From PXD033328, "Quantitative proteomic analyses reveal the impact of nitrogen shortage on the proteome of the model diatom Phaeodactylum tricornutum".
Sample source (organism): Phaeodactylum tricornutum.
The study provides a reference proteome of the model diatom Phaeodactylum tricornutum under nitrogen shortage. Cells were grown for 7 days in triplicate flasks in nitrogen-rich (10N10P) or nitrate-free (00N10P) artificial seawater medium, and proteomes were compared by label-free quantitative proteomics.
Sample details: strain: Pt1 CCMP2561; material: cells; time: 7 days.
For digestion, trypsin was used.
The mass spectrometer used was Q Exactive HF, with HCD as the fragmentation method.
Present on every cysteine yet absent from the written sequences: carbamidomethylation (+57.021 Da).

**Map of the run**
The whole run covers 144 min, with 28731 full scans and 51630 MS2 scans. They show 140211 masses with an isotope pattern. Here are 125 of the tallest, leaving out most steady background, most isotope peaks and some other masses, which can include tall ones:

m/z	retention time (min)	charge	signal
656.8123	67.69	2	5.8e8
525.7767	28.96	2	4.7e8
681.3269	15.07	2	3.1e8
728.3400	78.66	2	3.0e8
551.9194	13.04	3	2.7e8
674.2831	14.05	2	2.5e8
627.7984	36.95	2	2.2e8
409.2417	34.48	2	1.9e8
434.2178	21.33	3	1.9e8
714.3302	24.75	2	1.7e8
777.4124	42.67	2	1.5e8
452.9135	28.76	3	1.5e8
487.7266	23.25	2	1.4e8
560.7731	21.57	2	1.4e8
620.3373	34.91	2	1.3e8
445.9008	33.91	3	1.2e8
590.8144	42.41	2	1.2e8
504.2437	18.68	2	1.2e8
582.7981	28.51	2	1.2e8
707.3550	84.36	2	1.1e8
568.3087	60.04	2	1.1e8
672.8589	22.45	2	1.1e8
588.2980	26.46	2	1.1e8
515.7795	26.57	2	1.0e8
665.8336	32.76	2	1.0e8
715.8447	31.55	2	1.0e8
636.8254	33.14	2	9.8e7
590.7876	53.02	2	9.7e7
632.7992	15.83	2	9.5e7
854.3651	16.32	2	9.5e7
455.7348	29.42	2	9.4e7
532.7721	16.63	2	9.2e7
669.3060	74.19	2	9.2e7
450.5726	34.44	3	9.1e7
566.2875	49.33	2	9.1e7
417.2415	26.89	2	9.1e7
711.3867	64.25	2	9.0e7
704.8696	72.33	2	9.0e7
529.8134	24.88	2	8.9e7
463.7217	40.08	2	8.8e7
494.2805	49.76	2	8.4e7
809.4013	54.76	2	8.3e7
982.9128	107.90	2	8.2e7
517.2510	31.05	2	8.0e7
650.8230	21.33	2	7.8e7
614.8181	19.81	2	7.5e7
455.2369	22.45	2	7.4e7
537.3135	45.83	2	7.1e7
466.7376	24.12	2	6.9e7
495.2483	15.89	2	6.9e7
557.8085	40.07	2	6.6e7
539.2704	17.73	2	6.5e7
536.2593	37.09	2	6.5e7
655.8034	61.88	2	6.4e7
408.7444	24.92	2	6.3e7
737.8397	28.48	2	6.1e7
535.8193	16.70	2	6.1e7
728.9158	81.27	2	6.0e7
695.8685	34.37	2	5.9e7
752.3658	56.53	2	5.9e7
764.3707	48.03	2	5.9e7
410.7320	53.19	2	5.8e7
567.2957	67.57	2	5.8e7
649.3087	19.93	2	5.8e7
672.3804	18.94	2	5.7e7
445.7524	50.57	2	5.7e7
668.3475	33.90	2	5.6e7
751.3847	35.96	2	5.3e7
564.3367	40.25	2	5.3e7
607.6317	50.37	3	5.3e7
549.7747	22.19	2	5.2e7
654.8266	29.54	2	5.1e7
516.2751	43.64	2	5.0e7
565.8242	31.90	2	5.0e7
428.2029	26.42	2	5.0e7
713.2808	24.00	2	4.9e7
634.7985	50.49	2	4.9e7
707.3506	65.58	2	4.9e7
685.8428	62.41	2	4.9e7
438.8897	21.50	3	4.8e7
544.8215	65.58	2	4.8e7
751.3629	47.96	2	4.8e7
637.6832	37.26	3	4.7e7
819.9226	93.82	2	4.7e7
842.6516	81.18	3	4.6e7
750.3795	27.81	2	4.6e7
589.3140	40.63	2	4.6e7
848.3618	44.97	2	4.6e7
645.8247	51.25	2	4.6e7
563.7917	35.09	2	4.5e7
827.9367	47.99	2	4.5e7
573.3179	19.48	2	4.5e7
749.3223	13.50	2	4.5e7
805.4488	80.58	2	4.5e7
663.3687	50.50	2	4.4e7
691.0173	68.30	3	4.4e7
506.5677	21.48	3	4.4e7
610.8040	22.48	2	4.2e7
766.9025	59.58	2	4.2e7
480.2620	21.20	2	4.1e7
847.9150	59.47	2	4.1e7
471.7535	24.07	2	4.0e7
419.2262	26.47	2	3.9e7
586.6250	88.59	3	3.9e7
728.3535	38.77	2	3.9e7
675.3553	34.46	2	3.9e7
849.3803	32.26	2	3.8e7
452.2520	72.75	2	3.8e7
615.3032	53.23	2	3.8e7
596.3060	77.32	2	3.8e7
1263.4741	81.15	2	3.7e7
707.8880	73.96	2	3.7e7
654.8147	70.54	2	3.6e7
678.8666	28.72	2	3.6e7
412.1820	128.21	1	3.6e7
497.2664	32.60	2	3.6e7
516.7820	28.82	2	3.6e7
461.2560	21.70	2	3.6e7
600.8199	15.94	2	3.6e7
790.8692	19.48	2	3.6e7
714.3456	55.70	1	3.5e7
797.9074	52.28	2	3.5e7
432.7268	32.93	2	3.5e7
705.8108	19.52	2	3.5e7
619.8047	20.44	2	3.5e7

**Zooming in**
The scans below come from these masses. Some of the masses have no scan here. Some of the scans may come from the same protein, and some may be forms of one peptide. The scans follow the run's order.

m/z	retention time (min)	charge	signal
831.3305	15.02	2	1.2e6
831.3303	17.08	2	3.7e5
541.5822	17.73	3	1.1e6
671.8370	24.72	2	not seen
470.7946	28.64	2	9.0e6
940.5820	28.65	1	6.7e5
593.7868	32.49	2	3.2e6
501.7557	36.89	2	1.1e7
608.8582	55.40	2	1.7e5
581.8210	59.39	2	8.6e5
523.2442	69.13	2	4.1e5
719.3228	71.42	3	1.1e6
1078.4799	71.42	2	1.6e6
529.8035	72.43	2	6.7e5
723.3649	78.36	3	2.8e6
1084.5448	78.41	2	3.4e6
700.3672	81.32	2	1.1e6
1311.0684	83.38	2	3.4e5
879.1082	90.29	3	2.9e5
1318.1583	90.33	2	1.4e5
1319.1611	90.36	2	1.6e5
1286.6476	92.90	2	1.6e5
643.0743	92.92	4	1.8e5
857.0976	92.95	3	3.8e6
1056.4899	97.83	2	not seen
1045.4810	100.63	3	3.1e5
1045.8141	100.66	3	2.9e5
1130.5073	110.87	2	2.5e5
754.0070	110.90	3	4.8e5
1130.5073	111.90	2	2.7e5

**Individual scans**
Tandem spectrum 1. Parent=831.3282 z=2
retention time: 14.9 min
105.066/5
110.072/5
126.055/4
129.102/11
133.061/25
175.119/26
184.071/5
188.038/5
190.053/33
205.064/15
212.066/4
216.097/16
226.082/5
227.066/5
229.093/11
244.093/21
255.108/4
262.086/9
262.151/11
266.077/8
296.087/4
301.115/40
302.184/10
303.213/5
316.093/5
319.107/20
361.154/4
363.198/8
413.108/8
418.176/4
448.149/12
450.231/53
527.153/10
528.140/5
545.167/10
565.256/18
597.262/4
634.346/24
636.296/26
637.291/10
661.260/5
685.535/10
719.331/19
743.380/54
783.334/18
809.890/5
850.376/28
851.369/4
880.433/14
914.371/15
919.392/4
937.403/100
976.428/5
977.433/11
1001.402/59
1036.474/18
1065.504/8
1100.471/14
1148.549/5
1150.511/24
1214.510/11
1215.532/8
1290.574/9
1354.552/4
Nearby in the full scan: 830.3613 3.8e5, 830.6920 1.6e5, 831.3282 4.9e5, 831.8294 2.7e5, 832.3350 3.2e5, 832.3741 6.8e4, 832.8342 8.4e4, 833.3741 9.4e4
Peptide: DQGM(+15.99)NVSMM(+15.99)ADSTSR (0.95)
Source protein: H(+)-transporting two-sector ATPase (PHATRDRAFT_27923, B7G162)
Peak assignments:
| m/z | ion |
|---|---|
| 175.12 | y1 |
| 216.10 | a2 |
| 226.08 | b2-H2O |
| 227.07 | b2-NH3 |
| 244.09 | b2 |
| 262.15 | y2 |
| 301.12 | b3 |
| 319.11 | internal-GM(+15.99)N |
| 361.15 | internal-M(+15.99)NV |
| 363.20 | y3 |
| 418.18 | internal-GM(+15.99)NV |
| 448.15 | b4 |
| 450.23 | y4 |
| 545.17 | b5-NH3 |
| 565.26 | y5 |
| 597.26 | b6-CH4SO |
| 636.30 | y6 |
| 661.26 | b6 |
| 719.33 | y7-CH4SO |
| 783.33 | y7 |
| 850.38 | y8-CH4SO |
| 914.37 | y8 |
| 937.40 | y9-CH4SO |
| 1001.40 | y9 |
| 1036.47 | y10-CH4SO |
| 1100.47 | y10 |
| 1150.51 | y11-CH4SO |
| 1214.51 | y11 |

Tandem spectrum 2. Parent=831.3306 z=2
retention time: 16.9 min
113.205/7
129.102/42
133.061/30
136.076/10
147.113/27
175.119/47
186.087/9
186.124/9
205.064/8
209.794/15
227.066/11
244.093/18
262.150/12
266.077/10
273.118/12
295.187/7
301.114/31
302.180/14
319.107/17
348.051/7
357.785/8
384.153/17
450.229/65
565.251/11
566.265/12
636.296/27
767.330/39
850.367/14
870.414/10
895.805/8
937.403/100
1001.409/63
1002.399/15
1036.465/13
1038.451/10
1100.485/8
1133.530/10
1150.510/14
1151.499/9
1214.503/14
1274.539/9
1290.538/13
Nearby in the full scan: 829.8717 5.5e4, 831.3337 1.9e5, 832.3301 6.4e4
Same precursor as scan 1, but 2 min later. A modification may sit on another residue here, which would move the fragments between the two sites. The peaks in common include that scan's y1, y2, y4, y5, y6, y9, y10 and y11.
Peptide: DQGM(+15.99)NVSM(+15.99)MADSTSR (0.98)
Source protein: H(+)-transporting two-sector ATPase (PHATRDRAFT_27923, B7G162)
Peak assignments:
| m/z | ion |
|---|---|
| 175.12 | y1 |
| 186.09 | internal-QG |
| 205.06 | internal-GM(+15.99) |
| 227.07 | b2-NH3 |
| 244.09 | b2 |
| 262.15 | y2 |
| 273.12 | a3 |
| 301.11 | b3 |
| 319.11 | internal-GM(+15.99)N |
| 384.15 | b4-CH4SO |
| 450.23 | y4 |
| 565.25 | y5 |
| 636.30 | y6 |
| 767.33 | y7 |
| 850.37 | y8-CH4SO |
| 937.40 | y9-CH4SO |
| 1001.41 | y9 |
| 1036.47 | y10-CH4SO |
| 1100.49 | y10 |
| 1150.51 | y11-CH4SO |
| 1214.50 | y11 |

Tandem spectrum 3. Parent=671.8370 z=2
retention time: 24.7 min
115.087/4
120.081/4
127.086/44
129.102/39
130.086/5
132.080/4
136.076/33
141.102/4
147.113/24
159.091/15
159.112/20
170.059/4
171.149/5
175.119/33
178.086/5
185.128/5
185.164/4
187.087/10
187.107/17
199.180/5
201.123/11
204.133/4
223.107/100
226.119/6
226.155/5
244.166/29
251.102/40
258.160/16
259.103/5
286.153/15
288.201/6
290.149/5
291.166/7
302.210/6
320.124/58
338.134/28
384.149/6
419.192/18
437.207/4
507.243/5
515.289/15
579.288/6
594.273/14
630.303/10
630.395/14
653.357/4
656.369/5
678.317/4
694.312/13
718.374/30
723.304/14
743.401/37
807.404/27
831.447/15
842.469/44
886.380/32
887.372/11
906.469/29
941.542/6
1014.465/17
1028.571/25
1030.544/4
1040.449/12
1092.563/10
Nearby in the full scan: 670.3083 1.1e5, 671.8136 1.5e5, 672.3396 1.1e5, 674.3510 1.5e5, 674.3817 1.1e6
Peptide: SYSVVLDEM(+15.99)KR (0.99)
Source protein: H(+)-transporting two-sector ATPase (PHATRDRAFT_27923, B7G162)
Peak assignments:
| m/z | ion |
|---|---|
| 136.08 | Y immonium |
| 175.12 | y1 |
| 223.11 | a2 |
| 251.10 | b2 |
| 320.12 | b3-H2O |
| 338.13 | b3 |
| 419.19 | b4-H2O |
| 437.21 | b4 |
| 515.29 | y4-CH4SO |
| 579.29 | y4 |
| 694.31 | y5 |
| 743.40 | y6-CH4SO |
| 807.40 | y6 |
| 842.47 | y7-CH4SO |
| 906.47 | y7 |
| 941.54 | y8-CH4SO |
| 1028.57 | y9-CH4SO |
| 1040.45 | b9 |
| 1092.56 | y9 |

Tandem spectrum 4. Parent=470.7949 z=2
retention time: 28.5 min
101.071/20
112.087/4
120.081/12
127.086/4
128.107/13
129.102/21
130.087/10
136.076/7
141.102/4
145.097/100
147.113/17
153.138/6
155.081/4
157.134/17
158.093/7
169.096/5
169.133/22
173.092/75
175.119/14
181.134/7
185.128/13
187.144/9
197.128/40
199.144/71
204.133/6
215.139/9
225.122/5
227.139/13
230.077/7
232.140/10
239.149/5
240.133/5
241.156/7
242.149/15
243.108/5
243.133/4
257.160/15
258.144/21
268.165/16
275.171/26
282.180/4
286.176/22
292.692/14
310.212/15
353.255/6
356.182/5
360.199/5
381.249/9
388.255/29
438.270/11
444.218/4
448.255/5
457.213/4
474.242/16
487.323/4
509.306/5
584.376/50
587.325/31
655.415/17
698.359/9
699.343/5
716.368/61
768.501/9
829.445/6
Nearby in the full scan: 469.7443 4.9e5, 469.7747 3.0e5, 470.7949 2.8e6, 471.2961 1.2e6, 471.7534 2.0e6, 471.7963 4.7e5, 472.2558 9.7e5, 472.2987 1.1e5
Peptide: TALAPVIQK (0.99)
Source protein: H(+)-transporting two-sector ATPase (PHATRDRAFT_27923, B7G162)
Peak assignments:
| m/z | ion |
|---|---|
| 101.07 | Q immonium |
| 129.10 | y1-H2O |
| 130.09 | y1-NH3 |
| 141.10 | internal-AP-CO |
| 145.10 | a2 |
| 147.11 | y1 |
| 155.08 | b2-H2O |
| 157.13 | internal-AL-CO |
| 169.10 | internal-AP |
| 169.13 | internal-PV-CO |
| 173.09 | b2 |
| 185.13 | internal-AL |
| 197.13 | internal-PV |
| 242.15 | internal-IQ |
| 257.16 | y2-H2O |
| 258.14 | y2-NH3 |
| 268.17 | b3-H2O |
| 275.17 | y2 |
| 282.18 | internal-LAP |
| 286.18 | b3 |
| 292.69 | y5^2 |
| 310.21 | internal-PVI |
| 381.25 | internal-LAPV |
| 388.26 | y3 |
| 438.27 | internal-PVIQ |
| 487.32 | y4 |
| 584.38 | y5 |
| 655.42 | y6 |
| 768.50 | y7 |

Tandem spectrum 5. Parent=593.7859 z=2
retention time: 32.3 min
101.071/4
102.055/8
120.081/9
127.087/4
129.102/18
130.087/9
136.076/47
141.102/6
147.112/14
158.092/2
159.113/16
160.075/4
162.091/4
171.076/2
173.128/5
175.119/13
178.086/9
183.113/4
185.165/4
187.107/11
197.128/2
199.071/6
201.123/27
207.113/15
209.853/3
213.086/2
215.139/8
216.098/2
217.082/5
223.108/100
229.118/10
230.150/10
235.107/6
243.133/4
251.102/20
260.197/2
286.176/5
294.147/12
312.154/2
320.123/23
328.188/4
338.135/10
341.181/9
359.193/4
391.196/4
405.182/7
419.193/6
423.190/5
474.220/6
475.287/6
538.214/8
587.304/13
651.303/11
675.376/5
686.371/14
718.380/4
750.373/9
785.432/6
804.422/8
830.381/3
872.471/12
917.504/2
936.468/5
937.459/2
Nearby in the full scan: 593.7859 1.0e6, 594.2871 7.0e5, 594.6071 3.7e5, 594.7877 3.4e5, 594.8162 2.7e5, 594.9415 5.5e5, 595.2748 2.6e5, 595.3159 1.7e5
Relative to scan 3, the neutral mass is about 156.10 Da lighter. The peaks in common include scan 3's b2 and b3. Moved by the same mass: that scan's y4 to 423.19 (y3 here), y5 to 538.21 (y4 here), y6 to 651.30 (y5 here), y7 to 750.37 (y6 here), y9 to 936.47 (y8 here).
Peptide: SYSVVLDEM(+15.99)K (0.99)
Source protein: H(+)-transporting two-sector ATPase (PHATRDRAFT_27923, B7G162)
Peak assignments:
| m/z | ion |
|---|---|
| 102.06 | E immonium |
| 129.10 | y1-H2O |
| 130.09 | y1-NH3 |
| 136.08 | Y immonium |
| 147.11 | y1 |
| 159.11 | internal-SV-CO |
| 187.11 | internal-SV |
| 201.12 | internal-LD-CO |
| 223.11 | a2 |
| 229.12 | internal-LD |
| 230.15 | y2-CH4SO |
| 251.10 | b2 |
| 286.18 | internal-SVV |
| 294.15 | y2 |
| 320.12 | b3-H2O |
| 328.19 | internal-VLD |
| 338.14 | b3 |
| 359.19 | y3-CH4SO |
| 405.18 | y3-H2O |
| 419.19 | b4-H2O |
| 423.19 | y3 |
| 474.22 | y4-CH4SO |
| 538.21 | y4 |
| 587.30 | y5-CH4SO |
| 651.30 | y5 |
| 686.37 | y6-CH4SO |
| 750.37 | y6 |
| 872.47 | y8-CH4SO |
| 936.47 | y8 |

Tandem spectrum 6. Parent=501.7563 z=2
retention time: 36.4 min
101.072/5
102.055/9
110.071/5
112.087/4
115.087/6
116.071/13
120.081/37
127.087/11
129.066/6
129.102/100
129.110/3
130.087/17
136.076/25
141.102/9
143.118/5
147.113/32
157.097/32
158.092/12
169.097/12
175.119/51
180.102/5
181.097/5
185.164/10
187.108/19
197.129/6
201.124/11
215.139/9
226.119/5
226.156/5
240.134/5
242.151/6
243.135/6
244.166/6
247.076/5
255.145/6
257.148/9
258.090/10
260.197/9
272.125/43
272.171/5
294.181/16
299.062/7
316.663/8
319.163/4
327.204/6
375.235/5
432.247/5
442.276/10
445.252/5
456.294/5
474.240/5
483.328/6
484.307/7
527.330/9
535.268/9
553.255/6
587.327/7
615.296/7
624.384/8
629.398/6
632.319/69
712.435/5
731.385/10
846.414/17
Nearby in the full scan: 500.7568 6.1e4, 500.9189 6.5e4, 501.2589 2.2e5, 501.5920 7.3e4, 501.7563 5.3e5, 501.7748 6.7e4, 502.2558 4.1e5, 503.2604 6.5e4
Peptide: GVDVPCLSR (0.99)
Source protein: H(+)-transporting two-sector ATPase (PHATRDRAFT_27923, B7G162)
Peak assignments:
| m/z | ion |
|---|---|
| 112.09 | R-NH3 immonium |
| 129.10 | a2 |
| 157.10 | b2 |
| 158.09 | y1-NH3 |
| 175.12 | y1 |
| 197.13 | internal-VP |
| 201.12 | internal-LS |
| 258.09 | internal-PC |
| 272.13 | b3 |
| 316.66 | y5^2 |
| 375.24 | y3 |
| 535.27 | y4 |
| 615.30 | y5-NH3 |
| 632.32 | y5 |
| 731.39 | y6 |
| 846.41 | y7 |

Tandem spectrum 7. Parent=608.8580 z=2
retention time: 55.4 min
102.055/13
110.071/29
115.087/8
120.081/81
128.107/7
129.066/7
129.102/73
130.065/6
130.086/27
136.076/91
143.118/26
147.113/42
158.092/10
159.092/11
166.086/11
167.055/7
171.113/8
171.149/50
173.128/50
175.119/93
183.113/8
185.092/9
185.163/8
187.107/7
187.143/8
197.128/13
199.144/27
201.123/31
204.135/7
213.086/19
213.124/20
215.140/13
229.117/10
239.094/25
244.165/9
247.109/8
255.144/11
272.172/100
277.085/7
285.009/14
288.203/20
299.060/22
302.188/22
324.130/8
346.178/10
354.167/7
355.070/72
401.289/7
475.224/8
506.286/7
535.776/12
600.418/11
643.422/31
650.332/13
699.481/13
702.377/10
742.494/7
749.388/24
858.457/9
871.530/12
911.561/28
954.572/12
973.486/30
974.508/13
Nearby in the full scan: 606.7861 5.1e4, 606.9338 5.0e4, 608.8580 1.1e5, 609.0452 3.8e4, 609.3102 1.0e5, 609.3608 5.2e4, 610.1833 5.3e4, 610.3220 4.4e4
Peptide: VVM(+15.99)EVAK(+43.01)LIR (0.85)
Source protein: H(+)-transporting two-sector ATPase (PHATRDRAFT_27923, B7G162)
Peak assignments:
| m/z | ion |
|---|---|
| 102.06 | E immonium |
| 158.09 | y1-NH3 |
| 171.15 | a2 |
| 175.12 | y1 |
| 199.14 | b2 |
| 288.20 | y2 |
| 346.18 | b3 |
| 401.29 | y3 |
| 475.22 | b4 |
| 643.42 | y5 |
| 742.49 | y6 |
| 871.53 | y7 |
| 954.57 | y8-CH4SO |

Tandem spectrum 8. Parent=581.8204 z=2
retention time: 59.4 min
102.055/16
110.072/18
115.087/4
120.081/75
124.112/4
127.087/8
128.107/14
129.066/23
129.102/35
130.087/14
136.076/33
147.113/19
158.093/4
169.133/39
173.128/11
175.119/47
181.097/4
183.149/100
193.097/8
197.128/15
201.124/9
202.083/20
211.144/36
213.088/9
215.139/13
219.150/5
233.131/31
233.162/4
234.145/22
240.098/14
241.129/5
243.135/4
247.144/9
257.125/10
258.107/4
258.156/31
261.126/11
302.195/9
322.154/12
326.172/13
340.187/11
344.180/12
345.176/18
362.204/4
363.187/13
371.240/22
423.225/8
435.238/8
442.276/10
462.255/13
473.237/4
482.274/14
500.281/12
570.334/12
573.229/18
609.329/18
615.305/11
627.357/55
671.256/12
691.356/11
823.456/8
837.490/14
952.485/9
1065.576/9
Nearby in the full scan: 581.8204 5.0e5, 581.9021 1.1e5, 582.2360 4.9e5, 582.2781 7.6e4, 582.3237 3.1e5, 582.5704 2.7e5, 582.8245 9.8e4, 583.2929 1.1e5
Peptide: PLETIFVESK (0.99)
Source protein: H(+)-transporting two-sector ATPase (PHATRDRAFT_27923, B7G162)
Peak assignments:
| m/z | ion |
|---|---|
| 102.06 | E immonium |
| 120.08 | F immonium |
| 129.10 | y1-H2O |
| 130.09 | y1-NH3 |
| 147.11 | y1 |
| 183.15 | a2 |
| 211.14 | b2 |
| 234.15 | y2 |
| 326.17 | internal-LET-H2O |
| 340.19 | b3 |
| 344.18 | internal-LET |
| 345.18 | y3-H2O |
| 363.19 | y3 |
| 423.23 | b4-H2O |
| 462.26 | y4 |
| 609.33 | y5 |
| 823.46 | y7 |
| 1065.58 | y9 |

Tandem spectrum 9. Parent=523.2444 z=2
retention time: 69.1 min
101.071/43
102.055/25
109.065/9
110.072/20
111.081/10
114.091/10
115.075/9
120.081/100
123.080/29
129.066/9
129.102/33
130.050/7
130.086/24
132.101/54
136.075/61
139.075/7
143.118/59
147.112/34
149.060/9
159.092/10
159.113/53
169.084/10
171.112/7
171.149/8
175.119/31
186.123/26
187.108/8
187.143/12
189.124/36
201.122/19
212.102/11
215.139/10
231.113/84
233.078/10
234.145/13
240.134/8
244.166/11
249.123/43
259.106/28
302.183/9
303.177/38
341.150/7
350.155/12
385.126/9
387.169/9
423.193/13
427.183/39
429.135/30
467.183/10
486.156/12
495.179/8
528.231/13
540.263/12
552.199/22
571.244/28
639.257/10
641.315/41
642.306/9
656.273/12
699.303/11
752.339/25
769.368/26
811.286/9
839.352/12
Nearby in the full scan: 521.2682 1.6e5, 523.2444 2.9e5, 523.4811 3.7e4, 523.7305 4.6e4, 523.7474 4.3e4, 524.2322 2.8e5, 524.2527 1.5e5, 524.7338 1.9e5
Peptide: EFQTLTDGI plus a sodium ion in place of a proton (+21.982 Da), site not determined (0.90)
Source protein: H(+)-transporting two-sector ATPase (PHATRDRAFT_27923, B7G162)
Peak assignments:
| m/z | ion |
|---|---|
| 101.07 | Q immonium |
| 102.06 | a1 |
| 114.09 | y1-H2O |
| 120.08 | F immonium |
| 132.10 | y1 |
| 171.11 | y2-H2O |
| 189.12 | y2 |
| 249.12 | a2 |
| 259.11 | b2-H2O |
| 387.17 | b3-H2O |
| 427.18 | y4 |
| 540.26 | y5 |
| 641.32 | y6 |
| 752.34 | y7-NH3 |
| 769.37 | y7 |
| 839.35 | b7-H2O |

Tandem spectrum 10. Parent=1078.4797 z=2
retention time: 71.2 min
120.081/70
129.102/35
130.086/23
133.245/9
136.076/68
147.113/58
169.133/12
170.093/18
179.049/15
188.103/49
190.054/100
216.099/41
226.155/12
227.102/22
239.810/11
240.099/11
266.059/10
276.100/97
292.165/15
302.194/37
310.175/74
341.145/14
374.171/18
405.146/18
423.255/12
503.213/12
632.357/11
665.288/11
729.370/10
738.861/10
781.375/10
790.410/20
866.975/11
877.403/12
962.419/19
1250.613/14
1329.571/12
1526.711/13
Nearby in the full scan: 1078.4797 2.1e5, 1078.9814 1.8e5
Peptide: (+42.01)-M(+15.99)NTPEFEKESDYGFIYK (0.90)
Source protein: H(+)-transporting two-sector ATPase (PHATRDRAFT_27923, B7G162)
Peak assignments:
| m/z | ion |
|---|---|
| 120.08 | F immonium |
| 129.10 | y1-H2O |
| 130.09 | y1-NH3 |
| 136.08 | Y immonium |
| 147.11 | y1 |
| 188.10 | internal-NT-CO |
| 190.05 | b1 |
| 216.10 | internal-NT |
| 227.10 | internal-PE |
| 240.10 | b2-CH4SO |
| 276.10 | a2 |
| 292.17 | y2-H2O |
| 310.18 | y2 |
| 341.15 | b3-CH4SO |
| 374.17 | internal-PEF |
| 405.15 | b3 |
| 423.26 | y3 |
| 503.21 | internal-PEFE |
| 790.41 | y6 |

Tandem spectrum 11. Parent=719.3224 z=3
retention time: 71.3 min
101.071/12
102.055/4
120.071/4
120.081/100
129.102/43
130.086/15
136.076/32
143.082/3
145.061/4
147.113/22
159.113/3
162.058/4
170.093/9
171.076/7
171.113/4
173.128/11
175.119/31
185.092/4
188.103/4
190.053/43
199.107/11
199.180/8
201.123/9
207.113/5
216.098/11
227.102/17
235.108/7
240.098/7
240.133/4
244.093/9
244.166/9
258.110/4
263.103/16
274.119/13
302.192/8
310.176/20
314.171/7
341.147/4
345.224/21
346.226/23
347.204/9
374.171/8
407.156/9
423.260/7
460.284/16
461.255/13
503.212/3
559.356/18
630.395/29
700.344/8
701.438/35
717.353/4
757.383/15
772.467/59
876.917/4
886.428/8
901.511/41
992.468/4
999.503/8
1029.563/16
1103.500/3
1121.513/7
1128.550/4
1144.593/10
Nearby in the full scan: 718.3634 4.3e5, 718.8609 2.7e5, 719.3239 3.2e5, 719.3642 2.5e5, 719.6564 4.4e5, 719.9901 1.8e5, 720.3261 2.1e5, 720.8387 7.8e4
The same neutral mass as scan 10, in a different charge state and at about the same time. Recurring here: that scan's b1, y1, y2 and y3.
Peptide: (+42.01)-M(+15.99)NTPEFEKESDYGFIYK (0.90)
Source protein: H(+)-transporting two-sector ATPase (PHATRDRAFT_27923, B7G162)
Peak assignments:
| m/z | ion |
|---|---|
| 102.06 | E immonium |
| 120.08 | F immonium |
| 129.10 | y1-H2O |
| 130.09 | y1-NH3 |
| 136.08 | Y immonium |
| 147.11 | y1 |
| 162.06 | a1 |
| 190.05 | b1 |
| 240.10 | b2-CH4SO |
| 310.18 | y2 |
| 341.15 | b3-CH4SO |
| 374.17 | internal-PEF |
| 423.26 | y3 |
| 503.21 | internal-PEFE |
| 992.47 | y8 |
| 1103.50 | y9-H2O |
| 1121.51 | y9 |

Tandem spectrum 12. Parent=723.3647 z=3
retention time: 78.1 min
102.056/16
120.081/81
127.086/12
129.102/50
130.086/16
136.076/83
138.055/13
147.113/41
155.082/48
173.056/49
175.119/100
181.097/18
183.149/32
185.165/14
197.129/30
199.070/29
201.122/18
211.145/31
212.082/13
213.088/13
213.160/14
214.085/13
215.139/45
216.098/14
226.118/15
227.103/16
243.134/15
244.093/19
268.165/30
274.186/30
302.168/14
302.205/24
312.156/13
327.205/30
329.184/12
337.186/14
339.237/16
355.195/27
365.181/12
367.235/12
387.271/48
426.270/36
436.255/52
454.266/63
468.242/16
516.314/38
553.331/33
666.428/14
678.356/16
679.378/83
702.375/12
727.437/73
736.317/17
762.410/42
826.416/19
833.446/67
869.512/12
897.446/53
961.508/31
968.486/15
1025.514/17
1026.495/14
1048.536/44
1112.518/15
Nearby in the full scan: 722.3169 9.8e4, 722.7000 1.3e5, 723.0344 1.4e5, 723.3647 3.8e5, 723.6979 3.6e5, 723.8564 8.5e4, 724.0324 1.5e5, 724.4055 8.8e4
Peptide: VSGPLVIADGM(+15.99)SGAAM(+15.99)YELVR (0.99)
Source protein: H(+)-transporting two-sector ATPase (PHATRDRAFT_27923, B7G162)
Peak assignments:
| m/z | ion |
|---|---|
| 102.06 | E immonium |
| 136.08 | Y immonium |
| 175.12 | y1 |
| 216.10 | internal-SGA |
| 226.12 | b3-H2O |
| 244.09 | internal-ADG |
| 268.17 | internal-GPL |
| 274.19 | y2 |
| 355.20 | internal-SGPL |
| 367.24 | internal-GPLV |
| 387.27 | y3 |
| 426.27 | a5 |
| 436.26 | b5-H2O |
| 454.27 | b5 |
| 516.31 | y4 |
| 553.33 | b6 |
| 666.43 | b7 |
| 679.38 | y5 |
| 762.41 | y6-CH4SO |
| 826.42 | y6 |
| 833.45 | y7-CH4SO |
| 897.45 | y7 |
| 961.51 | y9-CH4SO |
| 968.49 | y8 |
| 1025.51 | y9 |
| 1026.50 | y20-NH3^2 |
| 1048.54 | y10-CH4SO |

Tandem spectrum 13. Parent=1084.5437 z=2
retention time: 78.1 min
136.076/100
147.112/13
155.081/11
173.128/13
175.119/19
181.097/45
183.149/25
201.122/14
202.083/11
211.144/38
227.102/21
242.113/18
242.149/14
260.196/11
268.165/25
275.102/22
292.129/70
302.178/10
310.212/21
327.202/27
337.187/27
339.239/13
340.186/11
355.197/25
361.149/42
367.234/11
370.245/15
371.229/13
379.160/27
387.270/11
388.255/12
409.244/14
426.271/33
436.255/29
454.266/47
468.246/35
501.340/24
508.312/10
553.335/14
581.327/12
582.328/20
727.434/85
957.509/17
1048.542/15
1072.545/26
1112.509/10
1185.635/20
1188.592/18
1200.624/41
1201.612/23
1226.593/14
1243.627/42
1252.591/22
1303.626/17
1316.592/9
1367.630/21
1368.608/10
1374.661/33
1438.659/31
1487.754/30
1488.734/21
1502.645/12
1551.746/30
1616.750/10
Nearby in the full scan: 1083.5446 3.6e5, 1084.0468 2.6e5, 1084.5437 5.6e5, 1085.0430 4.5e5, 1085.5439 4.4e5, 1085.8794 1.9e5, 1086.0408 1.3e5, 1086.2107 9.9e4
The same neutral mass as scan 12, in a different charge state and at about the same time. The peaks in common include scan 12's b5, b6, y1 and y3.
Peptide: VSGPLVIADGM(+15.99)SGAAM(+15.99)YELVR (0.90)
Source protein: H(+)-transporting two-sector ATPase (PHATRDRAFT_27923, B7G162)
Peak assignments:
| m/z | ion |
|---|---|
| 136.08 | Y immonium |
| 175.12 | y1 |
| 370.25 | y3-NH3 |
| 387.27 | y3 |
| 426.27 | a5 |
| 436.26 | b5-H2O |
| 454.27 | b5 |
| 553.34 | b6 |
| 1048.54 | y10-CH4SO |
| 1252.59 | y12-CH4SO |
| 1316.59 | y12 |
| 1367.63 | y13-CH4SO |
| 1438.66 | y14-CH4SO |
| 1502.65 | y14 |
| 1551.75 | y15-CH4SO |

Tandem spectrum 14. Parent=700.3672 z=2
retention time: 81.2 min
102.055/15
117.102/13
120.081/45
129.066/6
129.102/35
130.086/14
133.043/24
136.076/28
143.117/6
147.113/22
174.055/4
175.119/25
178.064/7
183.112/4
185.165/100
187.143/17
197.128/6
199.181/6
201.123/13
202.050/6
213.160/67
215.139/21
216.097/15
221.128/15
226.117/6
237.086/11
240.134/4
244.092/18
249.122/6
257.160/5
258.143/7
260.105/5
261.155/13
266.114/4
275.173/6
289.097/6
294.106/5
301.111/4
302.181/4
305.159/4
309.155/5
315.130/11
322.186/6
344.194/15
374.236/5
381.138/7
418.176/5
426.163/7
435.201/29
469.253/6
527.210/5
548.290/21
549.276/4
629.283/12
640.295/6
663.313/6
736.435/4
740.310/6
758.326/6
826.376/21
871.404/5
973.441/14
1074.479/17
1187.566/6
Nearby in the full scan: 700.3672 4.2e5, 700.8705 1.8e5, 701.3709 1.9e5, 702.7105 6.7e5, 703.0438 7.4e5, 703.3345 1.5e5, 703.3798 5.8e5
Peptide: VIITFYDLCQK (0.99)
Source protein: H(+)-transporting two-sector ATPase (PHATRDRAFT_27923, B7G162)
Peak assignments:
| m/z | ion |
|---|---|
| 120.08 | F immonium |
| 129.10 | y1-H2O |
| 130.09 | y1-NH3 |
| 133.04 | C(cam) immonium |
| 136.08 | Y immonium |
| 147.11 | y1 |
| 185.17 | a2 |
| 187.14 | internal-IT-CO |
| 197.13 | internal-IT-H2O |
| 213.16 | b2 |
| 215.14 | internal-IT |
| 221.13 | internal-TF-CO |
| 249.12 | internal-TF |
| 257.16 | y2-H2O |
| 258.14 | y2-NH3 |
| 275.17 | y2 |
| 289.10 | internal-CQ |
| 418.18 | y3-NH3 |
| 426.16 | internal-FYD |
| 435.20 | y3 |
| 527.21 | internal-TFYD |
| 548.29 | y4 |
| 663.31 | y5 |
| 826.38 | y6 |
| 973.44 | y7 |
| 1074.48 | y8 |
| 1187.57 | y9 |

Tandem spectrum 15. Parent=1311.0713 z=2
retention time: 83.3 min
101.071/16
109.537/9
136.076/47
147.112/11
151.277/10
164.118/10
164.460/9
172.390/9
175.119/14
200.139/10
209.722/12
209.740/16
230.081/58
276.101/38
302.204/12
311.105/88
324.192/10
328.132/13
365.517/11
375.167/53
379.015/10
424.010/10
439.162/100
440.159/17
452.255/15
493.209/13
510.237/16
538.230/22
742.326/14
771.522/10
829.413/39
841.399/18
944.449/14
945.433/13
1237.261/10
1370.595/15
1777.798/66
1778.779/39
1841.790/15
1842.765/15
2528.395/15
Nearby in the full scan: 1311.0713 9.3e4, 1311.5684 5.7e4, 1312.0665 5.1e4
Peptide: YM(+15.99)QVLEPYFNNM(+15.99)DDQYSYLR (0.90)
Source protein: H(+)-transporting two-sector ATPase (PHATRDRAFT_27923, B7G162)
Peak assignments:
| m/z | ion |
|---|---|
| 101.07 | Q immonium |
| 136.08 | Y immonium |
| 175.12 | y1 |
| 311.11 | b2 |
| 375.17 | b3-CH4SO |
| 439.16 | b3 |
| 510.24 | a4 |
| 538.23 | b4 |
| 829.41 | y6 |
| 944.45 | y7 |
| 1370.60 | y11-CH4SO |
| 1841.79 | y14 |

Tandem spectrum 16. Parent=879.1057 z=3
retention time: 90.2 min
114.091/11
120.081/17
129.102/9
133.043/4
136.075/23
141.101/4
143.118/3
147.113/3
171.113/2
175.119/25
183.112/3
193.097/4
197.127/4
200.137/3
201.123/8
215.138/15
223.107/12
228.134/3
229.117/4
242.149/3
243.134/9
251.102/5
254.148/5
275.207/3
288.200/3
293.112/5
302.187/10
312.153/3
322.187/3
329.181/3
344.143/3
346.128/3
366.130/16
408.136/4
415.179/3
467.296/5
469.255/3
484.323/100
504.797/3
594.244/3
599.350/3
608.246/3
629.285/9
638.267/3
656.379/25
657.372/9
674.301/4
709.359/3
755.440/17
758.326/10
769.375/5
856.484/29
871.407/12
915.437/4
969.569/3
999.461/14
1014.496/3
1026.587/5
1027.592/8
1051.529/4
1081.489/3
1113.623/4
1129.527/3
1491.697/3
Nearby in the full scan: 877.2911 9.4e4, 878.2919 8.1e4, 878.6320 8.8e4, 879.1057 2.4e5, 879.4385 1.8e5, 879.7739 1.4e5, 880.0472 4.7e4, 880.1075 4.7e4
Peptide: LEGDTASIQVYEDTSGLTVGDPVLR (0.99)
Source protein: H(+)-transporting two-sector ATPase (PHATRDRAFT_27923, B7G162)
Peak assignments:
| m/z | ion |
|---|---|
| 136.08 | Y immonium |
| 143.12 | internal-GL-CO |
| 171.11 | internal-GL |
| 175.12 | y1 |
| 183.11 | internal-SI-H2O |
| 197.13 | internal-PV |
| 200.14 | internal-QV-CO |
| 201.12 | internal-SI |
| 215.14 | a2 |
| 228.13 | internal-QV |
| 242.15 | internal-IQ |
| 243.13 | b2 |
| 288.20 | y2 |
| 293.11 | internal-YE |
| 312.15 | internal-DPV |
| 329.18 | internal-SIQ |
| 408.14 | internal-YED |
| 415.18 | b4 |
| 467.30 | y4-NH3 |
| 484.32 | y4 |
| 504.80 | y10-H2O^2 |
| 599.35 | y5 |
| 656.38 | y6 |
| 674.30 | b7 |
| 755.44 | y7 |
| 769.38 | b8-H2O |
| 856.48 | y8 |
| 915.44 | b9 |
| 969.57 | y9 |
| 1014.50 | b10 |
| 1026.59 | y10 |
| 1051.53 | y20-H2O^2 |
| 1113.62 | y11 |

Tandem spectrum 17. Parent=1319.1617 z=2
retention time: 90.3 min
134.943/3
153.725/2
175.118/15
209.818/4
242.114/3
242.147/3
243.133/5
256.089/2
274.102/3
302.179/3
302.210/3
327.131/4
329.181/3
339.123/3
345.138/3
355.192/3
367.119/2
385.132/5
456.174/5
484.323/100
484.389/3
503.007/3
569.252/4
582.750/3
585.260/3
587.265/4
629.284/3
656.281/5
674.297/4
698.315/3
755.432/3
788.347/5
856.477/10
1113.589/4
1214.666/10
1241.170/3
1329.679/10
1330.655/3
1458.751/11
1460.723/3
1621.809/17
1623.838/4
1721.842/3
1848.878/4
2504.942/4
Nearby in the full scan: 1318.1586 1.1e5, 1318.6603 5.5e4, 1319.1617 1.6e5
Peptide: LEGDTASIQVYEDTSGLTVGDPVLR at M+2 (0.90)
Source protein: H(+)-transporting two-sector ATPase (PHATRDRAFT_27923, B7G162)
Peak assignments:
| m/z | ion |
|---|---|
| 175.12 | y1 |
| 242.15 | internal-IQ |
| 243.13 | b2 |
| 274.10 | internal-GDT |
| 329.18 | internal-SIQ |
| 345.14 | internal-GDTA |
| 484.32 | y4 |
| 569.25 | b6-H2O |
| 587.27 | b6 |
| 656.28 | b7-H2O |
| 674.30 | b7 |
| 755.43 | y7 |
| 856.48 | y8 |
| 1214.67 | y12 |
| 1329.68 | y13 |
| 1458.75 | y14 |
| 1621.81 | y15 |

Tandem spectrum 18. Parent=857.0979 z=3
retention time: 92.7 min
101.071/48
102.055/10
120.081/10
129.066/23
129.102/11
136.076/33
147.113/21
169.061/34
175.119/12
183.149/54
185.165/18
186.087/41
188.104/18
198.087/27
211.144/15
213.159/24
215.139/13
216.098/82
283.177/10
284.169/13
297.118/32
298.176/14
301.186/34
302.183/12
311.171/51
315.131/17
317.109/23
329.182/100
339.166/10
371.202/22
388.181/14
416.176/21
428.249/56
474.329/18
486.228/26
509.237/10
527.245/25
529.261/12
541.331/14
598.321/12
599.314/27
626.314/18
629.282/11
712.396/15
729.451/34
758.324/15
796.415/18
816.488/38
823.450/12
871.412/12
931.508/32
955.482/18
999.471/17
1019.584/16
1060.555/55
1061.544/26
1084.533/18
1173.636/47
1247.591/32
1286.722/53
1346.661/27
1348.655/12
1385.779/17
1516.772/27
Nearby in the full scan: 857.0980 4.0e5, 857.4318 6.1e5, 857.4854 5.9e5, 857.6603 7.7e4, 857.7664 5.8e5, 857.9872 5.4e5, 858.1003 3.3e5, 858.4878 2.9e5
Peptide: EGQPISGGDVIGIVYENELIDSHK (0.99)
Source protein: H(+)-transporting two-sector ATPase (PHATRDRAFT_27923, B7G162)
Peak assignments:
| m/z | ion |
|---|---|
| 101.07 | Q immonium |
| 102.06 | a1 |
| 129.10 | y1-H2O |
| 136.08 | Y immonium |
| 147.11 | y1 |
| 169.06 | b2-H2O |
| 284.17 | y2 |
| 297.12 | b3-H2O |
| 298.18 | internal-PIS |
| 315.13 | b3 |
| 317.11 | internal-SGGD |
| 371.20 | y3 |
| 486.23 | y4 |
| 527.25 | internal-PISGGD |
| 599.31 | y5 |
| 712.40 | y6 |
| 955.48 | y8 |
| 1084.53 | y9 |
| 1247.59 | y10 |
| 1346.66 | y11 |
| 1516.77 | y13 |
Likely also present: NTLVLLEDSPSATLLK, charge 2, m/z 857.49; its peaks: b2 216.10, b3 329.18, b4 428.25, y4 474.33, b5 541.33, y7 729.45, y9 931.51, y10 1060.56, y11 1173.64, y12 1286.72, y13 1385.78

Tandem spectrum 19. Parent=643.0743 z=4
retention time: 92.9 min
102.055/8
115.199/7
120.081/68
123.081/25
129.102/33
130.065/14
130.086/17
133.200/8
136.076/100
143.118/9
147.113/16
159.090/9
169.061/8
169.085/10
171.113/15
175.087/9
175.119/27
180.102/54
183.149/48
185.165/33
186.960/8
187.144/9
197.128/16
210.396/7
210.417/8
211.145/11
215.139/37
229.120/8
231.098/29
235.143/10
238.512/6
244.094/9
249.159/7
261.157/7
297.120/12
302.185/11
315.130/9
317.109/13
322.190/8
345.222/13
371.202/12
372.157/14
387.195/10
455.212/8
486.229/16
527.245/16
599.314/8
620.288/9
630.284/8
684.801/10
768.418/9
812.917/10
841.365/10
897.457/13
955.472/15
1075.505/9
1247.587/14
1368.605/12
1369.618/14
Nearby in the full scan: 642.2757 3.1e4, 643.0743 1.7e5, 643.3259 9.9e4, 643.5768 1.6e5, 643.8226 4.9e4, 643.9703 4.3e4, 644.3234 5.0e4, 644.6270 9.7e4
The same neutral mass as scan 18, at another charge and at about the same time. Recurring here: scan 18's b3, y1, y3, y4, y5, y8 and y10.
Peptide: EGQPISGGDVIGIVYENELIDSHK (0.90)
Source protein: H(+)-transporting two-sector ATPase (PHATRDRAFT_27923, B7G162)
Peak assignments:
| m/z | ion |
|---|---|
| 102.06 | a1 |
| 129.10 | y1-H2O |
| 130.09 | y1-NH3 |
| 136.08 | Y immonium |
| 147.11 | y1 |
| 169.06 | b2-H2O |
| 297.12 | b3-H2O |
| 315.13 | b3 |
| 317.11 | internal-SGGD |
| 371.20 | y3 |
| 486.23 | y4 |
| 527.25 | internal-PISGGD |
| 599.31 | y5 |
| 841.37 | b9 |
| 955.47 | y8 |
| 1247.59 | y10 |

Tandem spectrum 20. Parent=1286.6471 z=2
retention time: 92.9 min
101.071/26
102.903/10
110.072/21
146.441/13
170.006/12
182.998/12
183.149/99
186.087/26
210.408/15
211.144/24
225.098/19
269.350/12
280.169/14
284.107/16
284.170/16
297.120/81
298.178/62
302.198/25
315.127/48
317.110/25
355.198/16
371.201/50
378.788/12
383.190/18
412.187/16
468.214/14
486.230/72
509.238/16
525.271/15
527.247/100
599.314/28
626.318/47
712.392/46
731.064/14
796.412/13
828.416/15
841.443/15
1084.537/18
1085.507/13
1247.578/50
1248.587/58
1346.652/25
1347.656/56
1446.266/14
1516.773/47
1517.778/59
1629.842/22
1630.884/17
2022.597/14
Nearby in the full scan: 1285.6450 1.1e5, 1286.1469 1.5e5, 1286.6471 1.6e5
Peptide: EGQPISGGDVIGIVYENELIDSHK at M+3 (0.99)
Source protein: H(+)-transporting two-sector ATPase (PHATRDRAFT_27923, B7G162)
Peak assignments:
| m/z | ion |
|---|---|
| 101.07 | Q immonium |
| 110.07 | H immonium |
| 284.17 | y2 |
| 297.12 | b3-H2O |
| 315.13 | b3 |
| 317.11 | internal-SGGD |
| 355.20 | internal-PISG |
| 371.20 | y3 |
| 412.19 | b4 |
| 468.21 | y4-H2O |
| 486.23 | y4 |
| 525.27 | b5 |
| 527.25 | internal-PISGGD |
| 599.31 | y5 |
| 712.39 | y6 |
| 841.44 | y7 |
| 1084.54 | y9 |
| 1247.58 | y10 |
| 1248.59 | y10+i |
| 1346.65 | y11 |
| 1347.66 | y11+i |
| 1516.77 | y13 |
| 1517.78 | y13+i |
| 1629.84 | y14 |

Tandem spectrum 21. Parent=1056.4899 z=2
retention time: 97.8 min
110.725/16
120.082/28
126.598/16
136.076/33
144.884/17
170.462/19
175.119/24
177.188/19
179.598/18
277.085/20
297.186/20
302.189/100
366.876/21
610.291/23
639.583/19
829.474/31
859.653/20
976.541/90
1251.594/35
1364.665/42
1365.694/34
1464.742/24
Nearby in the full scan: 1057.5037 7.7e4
Peptide: GNEM(+15.99)AEVLCDFPELTLTR at M+1 (0.70); GN(+0.98)EM(+15.99)AEVLCDFPELTLTR (0.15)
The 1 Da shift has two readings: isotope or deamidation.
Source protein: H(+)-transporting two-sector ATPase (PHATRDRAFT_27923, B7G162)
Peak assignments (best match):
| m/z | ion |
|---|---|
| 120.08 | F immonium |
| 175.12 | y1 |
| 829.47 | y7 |
| 976.54 | y8 |
| 1251.59 | y10 |
| 1364.67 | y11 |

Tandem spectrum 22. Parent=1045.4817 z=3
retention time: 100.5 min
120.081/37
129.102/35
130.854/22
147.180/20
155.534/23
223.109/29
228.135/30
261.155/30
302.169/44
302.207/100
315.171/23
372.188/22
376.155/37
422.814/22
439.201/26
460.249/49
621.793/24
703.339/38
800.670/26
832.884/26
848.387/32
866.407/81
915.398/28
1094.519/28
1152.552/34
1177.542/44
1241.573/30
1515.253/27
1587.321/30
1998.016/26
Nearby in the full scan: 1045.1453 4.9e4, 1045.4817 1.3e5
Peptide: INSTGTDGKETFNVDDVVM(+15.99)EVYNEAQNK at M+1 (0.85); INSTGTDGKETFN(+0.98)VDDVVM(+15.99)EVYNEAQNK (0.05)
The 1 Da shift has two readings: isotope or deamidation.
Source protein: H(+)-transporting two-sector ATPase (PHATRDRAFT_27923, B7G162)
Peak assignments (best match):
| m/z | ion |
|---|---|
| 120.08 | F immonium |
| 129.10 | y1-H2O |
| 228.14 | b2 |
| 261.16 | y2 |
| 315.17 | b3 |
| 372.19 | y3-NH3 |
| 376.16 | internal-VM(+15.99)E |
| 460.25 | y4 |
| 703.34 | y6 |
| 848.39 | y7-H2O |
| 866.41 | y7 |
| 1094.52 | y9 |

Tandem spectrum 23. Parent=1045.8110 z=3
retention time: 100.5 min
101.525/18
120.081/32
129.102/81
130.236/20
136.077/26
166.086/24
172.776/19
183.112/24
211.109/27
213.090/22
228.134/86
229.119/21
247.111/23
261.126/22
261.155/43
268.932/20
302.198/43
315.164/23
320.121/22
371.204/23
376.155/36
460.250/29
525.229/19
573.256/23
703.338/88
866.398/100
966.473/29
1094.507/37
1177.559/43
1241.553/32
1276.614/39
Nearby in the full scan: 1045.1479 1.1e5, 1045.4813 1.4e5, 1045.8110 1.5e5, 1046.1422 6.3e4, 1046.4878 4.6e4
Peptide: INSTGTDGKETFN(+0.98)VDDVVM(+15.99)EVYNEAQNK at M+1 (0.55); INSTGTDGKETFNVDDVVM(+15.99)EVYNEAQNK at M+2 (0.30)
The 1 Da shift has two readings: isotope or deamidation.
Source protein: H(+)-transporting two-sector ATPase (PHATRDRAFT_27923, B7G162)
Peak assignments (best match):
| m/z | ion |
|---|---|
| 120.08 | F immonium |
| 129.10 | y1-H2O |
| 136.08 | Y immonium |
| 211.11 | b2-NH3 |
| 228.13 | b2 |
| 229.12 | internal-EV |
| 247.11 | internal-VM(+15.99) |
| 261.16 | y2 |
| 315.16 | b3 |
| 371.20 | y3-H2O |
| 376.16 | internal-VM(+15.99)E |
| 460.25 | y4 |
| 703.34 | y6 |
| 866.40 | y7 |
| 1094.51 | y9 |
| 1241.55 | y10 |
| 1276.61 | y11-CH4SO |

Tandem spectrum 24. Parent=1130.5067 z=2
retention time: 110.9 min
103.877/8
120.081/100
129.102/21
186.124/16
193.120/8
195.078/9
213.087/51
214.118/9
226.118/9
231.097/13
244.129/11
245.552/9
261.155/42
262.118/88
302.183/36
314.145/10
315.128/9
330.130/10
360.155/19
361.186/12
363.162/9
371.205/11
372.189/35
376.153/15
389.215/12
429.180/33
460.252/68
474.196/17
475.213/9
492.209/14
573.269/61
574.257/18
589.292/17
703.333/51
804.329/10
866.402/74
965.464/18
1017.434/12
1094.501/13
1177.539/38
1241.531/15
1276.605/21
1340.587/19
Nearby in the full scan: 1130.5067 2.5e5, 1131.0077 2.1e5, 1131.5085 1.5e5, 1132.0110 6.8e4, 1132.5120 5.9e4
Peptide: ETFNVDDVVM(+15.99)EVYNEAQNK (0.99)
Source protein: H(+)-transporting two-sector ATPase (PHATRDRAFT_27923, B7G162)
Peak assignments:
| m/z | ion |
|---|---|
| 120.08 | F immonium |
| 129.10 | y1-H2O |
| 186.12 | internal-NV-CO |
| 213.09 | b2-H2O |
| 214.12 | internal-NV |
| 231.10 | b2 |
| 244.13 | y2-NH3 |
| 261.16 | y2 |
| 262.12 | internal-FN |
| 314.15 | internal-AQN |
| 315.13 | internal-NEA |
| 330.13 | internal-VDD |
| 360.16 | b3-H2O |
| 361.19 | internal-FNV |
| 363.16 | internal-TFN |
| 371.21 | y3-H2O |
| 372.19 | y3-NH3 |
| 376.15 | internal-VM(+15.99)E |
| 389.22 | y3 |
| 460.25 | y4 |
| 474.20 | b4-H2O |
| 492.21 | b4 |
| 573.27 | b5-H2O |
| 574.26 | b5-NH3 |
| 589.29 | y5 |
| 703.33 | y6 |
| 866.40 | y7 |
| 965.46 | y8 |
| 1094.50 | y9 |
| 1177.54 | y10-CH4SO |
| 1241.53 | y10 |
| 1276.61 | y11-CH4SO |

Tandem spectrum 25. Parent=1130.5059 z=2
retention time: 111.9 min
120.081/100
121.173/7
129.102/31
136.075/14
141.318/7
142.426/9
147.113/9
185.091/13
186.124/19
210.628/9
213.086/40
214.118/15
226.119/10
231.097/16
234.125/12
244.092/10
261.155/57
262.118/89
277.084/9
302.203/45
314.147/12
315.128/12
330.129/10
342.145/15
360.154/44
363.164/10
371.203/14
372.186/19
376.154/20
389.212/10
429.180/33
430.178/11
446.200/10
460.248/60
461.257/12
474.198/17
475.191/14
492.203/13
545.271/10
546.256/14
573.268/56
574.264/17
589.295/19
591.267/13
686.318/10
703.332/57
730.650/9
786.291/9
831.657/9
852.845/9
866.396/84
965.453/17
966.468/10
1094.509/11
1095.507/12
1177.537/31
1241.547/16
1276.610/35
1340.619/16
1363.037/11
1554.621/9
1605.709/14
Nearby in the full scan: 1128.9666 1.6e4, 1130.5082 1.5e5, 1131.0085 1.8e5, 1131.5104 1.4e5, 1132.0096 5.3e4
The same precursor as scan 24. The peaks in common include that scan's y3, y4, y5, y6, y7, y8, y9 and y10.
Peptide: ETFNVDDVVM(+15.99)EVYNEAQNK (0.99)
Source protein: H(+)-transporting two-sector ATPase (PHATRDRAFT_27923, B7G162)
Peak assignments:
| m/z | ion |
|---|---|
| 120.08 | F immonium |
| 129.10 | y1-H2O |
| 136.08 | Y immonium |
| 147.11 | y1 |
| 186.12 | internal-NV-CO |
| 213.09 | b2-H2O |
| 214.12 | internal-NV |
| 231.10 | b2 |
| 244.09 | internal-NE |
| 261.16 | y2 |
| 262.12 | internal-FN |
| 277.08 | internal-M(+15.99)E |
| 314.15 | internal-AQN |
| 315.13 | internal-NEA |
| 330.13 | internal-VDD |
| 360.15 | b3-H2O |
| 363.16 | internal-TFN |
| 371.20 | y3-H2O |
| 372.19 | y3-NH3 |
| 376.15 | internal-VM(+15.99)E |
| 389.21 | y3 |
| 460.25 | y4 |
| 474.20 | b4-H2O |
| 475.19 | b4-NH3 |
| 492.20 | b4 |
| 573.27 | b5-H2O |
| 589.30 | y5 |
| 591.27 | b5 |
| 686.32 | y6-NH3 |
| 703.33 | y6 |
| 866.40 | y7 |
| 965.45 | y8 |
| 1094.51 | y9 |
| 1095.51 | y9+i |
| 1177.54 | y10-CH4SO |
| 1241.55 | y10 |
| 1276.61 | y11-CH4SO |
| 1340.62 | y11 |

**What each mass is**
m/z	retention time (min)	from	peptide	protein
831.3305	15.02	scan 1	DQGM(+15.99)NVSMM(+15.99)ADSTSR	H(+)-transporting two-sector ATPase (B7G162)
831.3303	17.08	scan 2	DQGM(+15.99)NVSM(+15.99)MADSTSR	H(+)-transporting two-sector ATPase (B7G162)
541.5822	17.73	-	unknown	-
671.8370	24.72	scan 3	SYSVVLDEM(+15.99)KR	H(+)-transporting two-sector ATPase (B7G162)
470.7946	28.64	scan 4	TALAPVIQK	H(+)-transporting two-sector ATPase (B7G162)
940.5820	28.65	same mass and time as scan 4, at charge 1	TALAPVIQK	H(+)-transporting two-sector ATPase (B7G162)
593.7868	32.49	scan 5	SYSVVLDEM(+15.99)K	H(+)-transporting two-sector ATPase (B7G162)
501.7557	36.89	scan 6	GVDVPCLSR	H(+)-transporting two-sector ATPase (B7G162)
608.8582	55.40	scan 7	VVM(+15.99)EVAK(+43.01)LIR	H(+)-transporting two-sector ATPase (B7G162)
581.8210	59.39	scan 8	PLETIFVESK	H(+)-transporting two-sector ATPase (B7G162)
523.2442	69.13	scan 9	EFQTLTDGI, carrying a sodium ion in place of a proton (+21.982 Da) at an undetermined site	H(+)-transporting two-sector ATPase (B7G162)
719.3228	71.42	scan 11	(+42.01)-M(+15.99)NTPEFEKESDYGFIYK	H(+)-transporting two-sector ATPase (B7G162)
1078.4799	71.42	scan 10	(+42.01)-M(+15.99)NTPEFEKESDYGFIYK	H(+)-transporting two-sector ATPase (B7G162)
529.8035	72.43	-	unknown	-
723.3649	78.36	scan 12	VSGPLVIADGM(+15.99)SGAAM(+15.99)YELVR	H(+)-transporting two-sector ATPase (B7G162)
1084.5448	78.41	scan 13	VSGPLVIADGM(+15.99)SGAAM(+15.99)YELVR	H(+)-transporting two-sector ATPase (B7G162)
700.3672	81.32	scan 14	VIITFYDLCQK	H(+)-transporting two-sector ATPase (B7G162)
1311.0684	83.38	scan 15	YM(+15.99)QVLEPYFNNM(+15.99)DDQYSYLR	H(+)-transporting two-sector ATPase (B7G162)
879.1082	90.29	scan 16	LEGDTASIQVYEDTSGLTVGDPVLR	H(+)-transporting two-sector ATPase (B7G162)
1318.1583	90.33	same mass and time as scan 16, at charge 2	LEGDTASIQVYEDTSGLTVGDPVLR	H(+)-transporting two-sector ATPase (B7G162)
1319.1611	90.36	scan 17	LEGDTASIQVYEDTSGLTVGDPVLR at M+2	H(+)-transporting two-sector ATPase (B7G162)
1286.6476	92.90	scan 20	EGQPISGGDVIGIVYENELIDSHK at M+3	H(+)-transporting two-sector ATPase (B7G162)
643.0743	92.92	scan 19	EGQPISGGDVIGIVYENELIDSHK	H(+)-transporting two-sector ATPase (B7G162)
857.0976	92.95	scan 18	EGQPISGGDVIGIVYENELIDSHK	H(+)-transporting two-sector ATPase (B7G162)
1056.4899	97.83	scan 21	GNEM(+15.99)AEVLCDFPELTLTR at M+1 (uncertain)	H(+)-transporting two-sector ATPase (B7G162)
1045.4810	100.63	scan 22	INSTGTDGKETFNVDDVVM(+15.99)EVYNEAQNK at M+1	H(+)-transporting two-sector ATPase (B7G162)
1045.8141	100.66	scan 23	INSTGTDGKETFN(+0.98)VDDVVM(+15.99)EVYNEAQNK at M+1 (uncertain)	H(+)-transporting two-sector ATPase (B7G162)
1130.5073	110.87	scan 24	ETFNVDDVVM(+15.99)EVYNEAQNK	H(+)-transporting two-sector ATPase (B7G162)
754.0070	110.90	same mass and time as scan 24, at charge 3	ETFNVDDVVM(+15.99)EVYNEAQNK	H(+)-transporting two-sector ATPase (B7G162)
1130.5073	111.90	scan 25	ETFNVDDVVM(+15.99)EVYNEAQNK	H(+)-transporting two-sector ATPase (B7G162)

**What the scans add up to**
- Scans 1, 2, 3, 4, 5, 6, 7, 8, 9, 10, 11, 12, 13, 14, 15, 16, 17, 18, 19, 20, 21, 22, 23, 24 and 25: 17 peptides of H(+)-transporting two-sector ATPase (PHATRDRAFT_27923, B7G162). These scans cover residues 1-38, 51-75, 99-108, 115-123, 136-159, 173-200, 282-299, 345-359, 463-482, 513-522, 549-559, 577-585 and 604-623 of its 623 residues.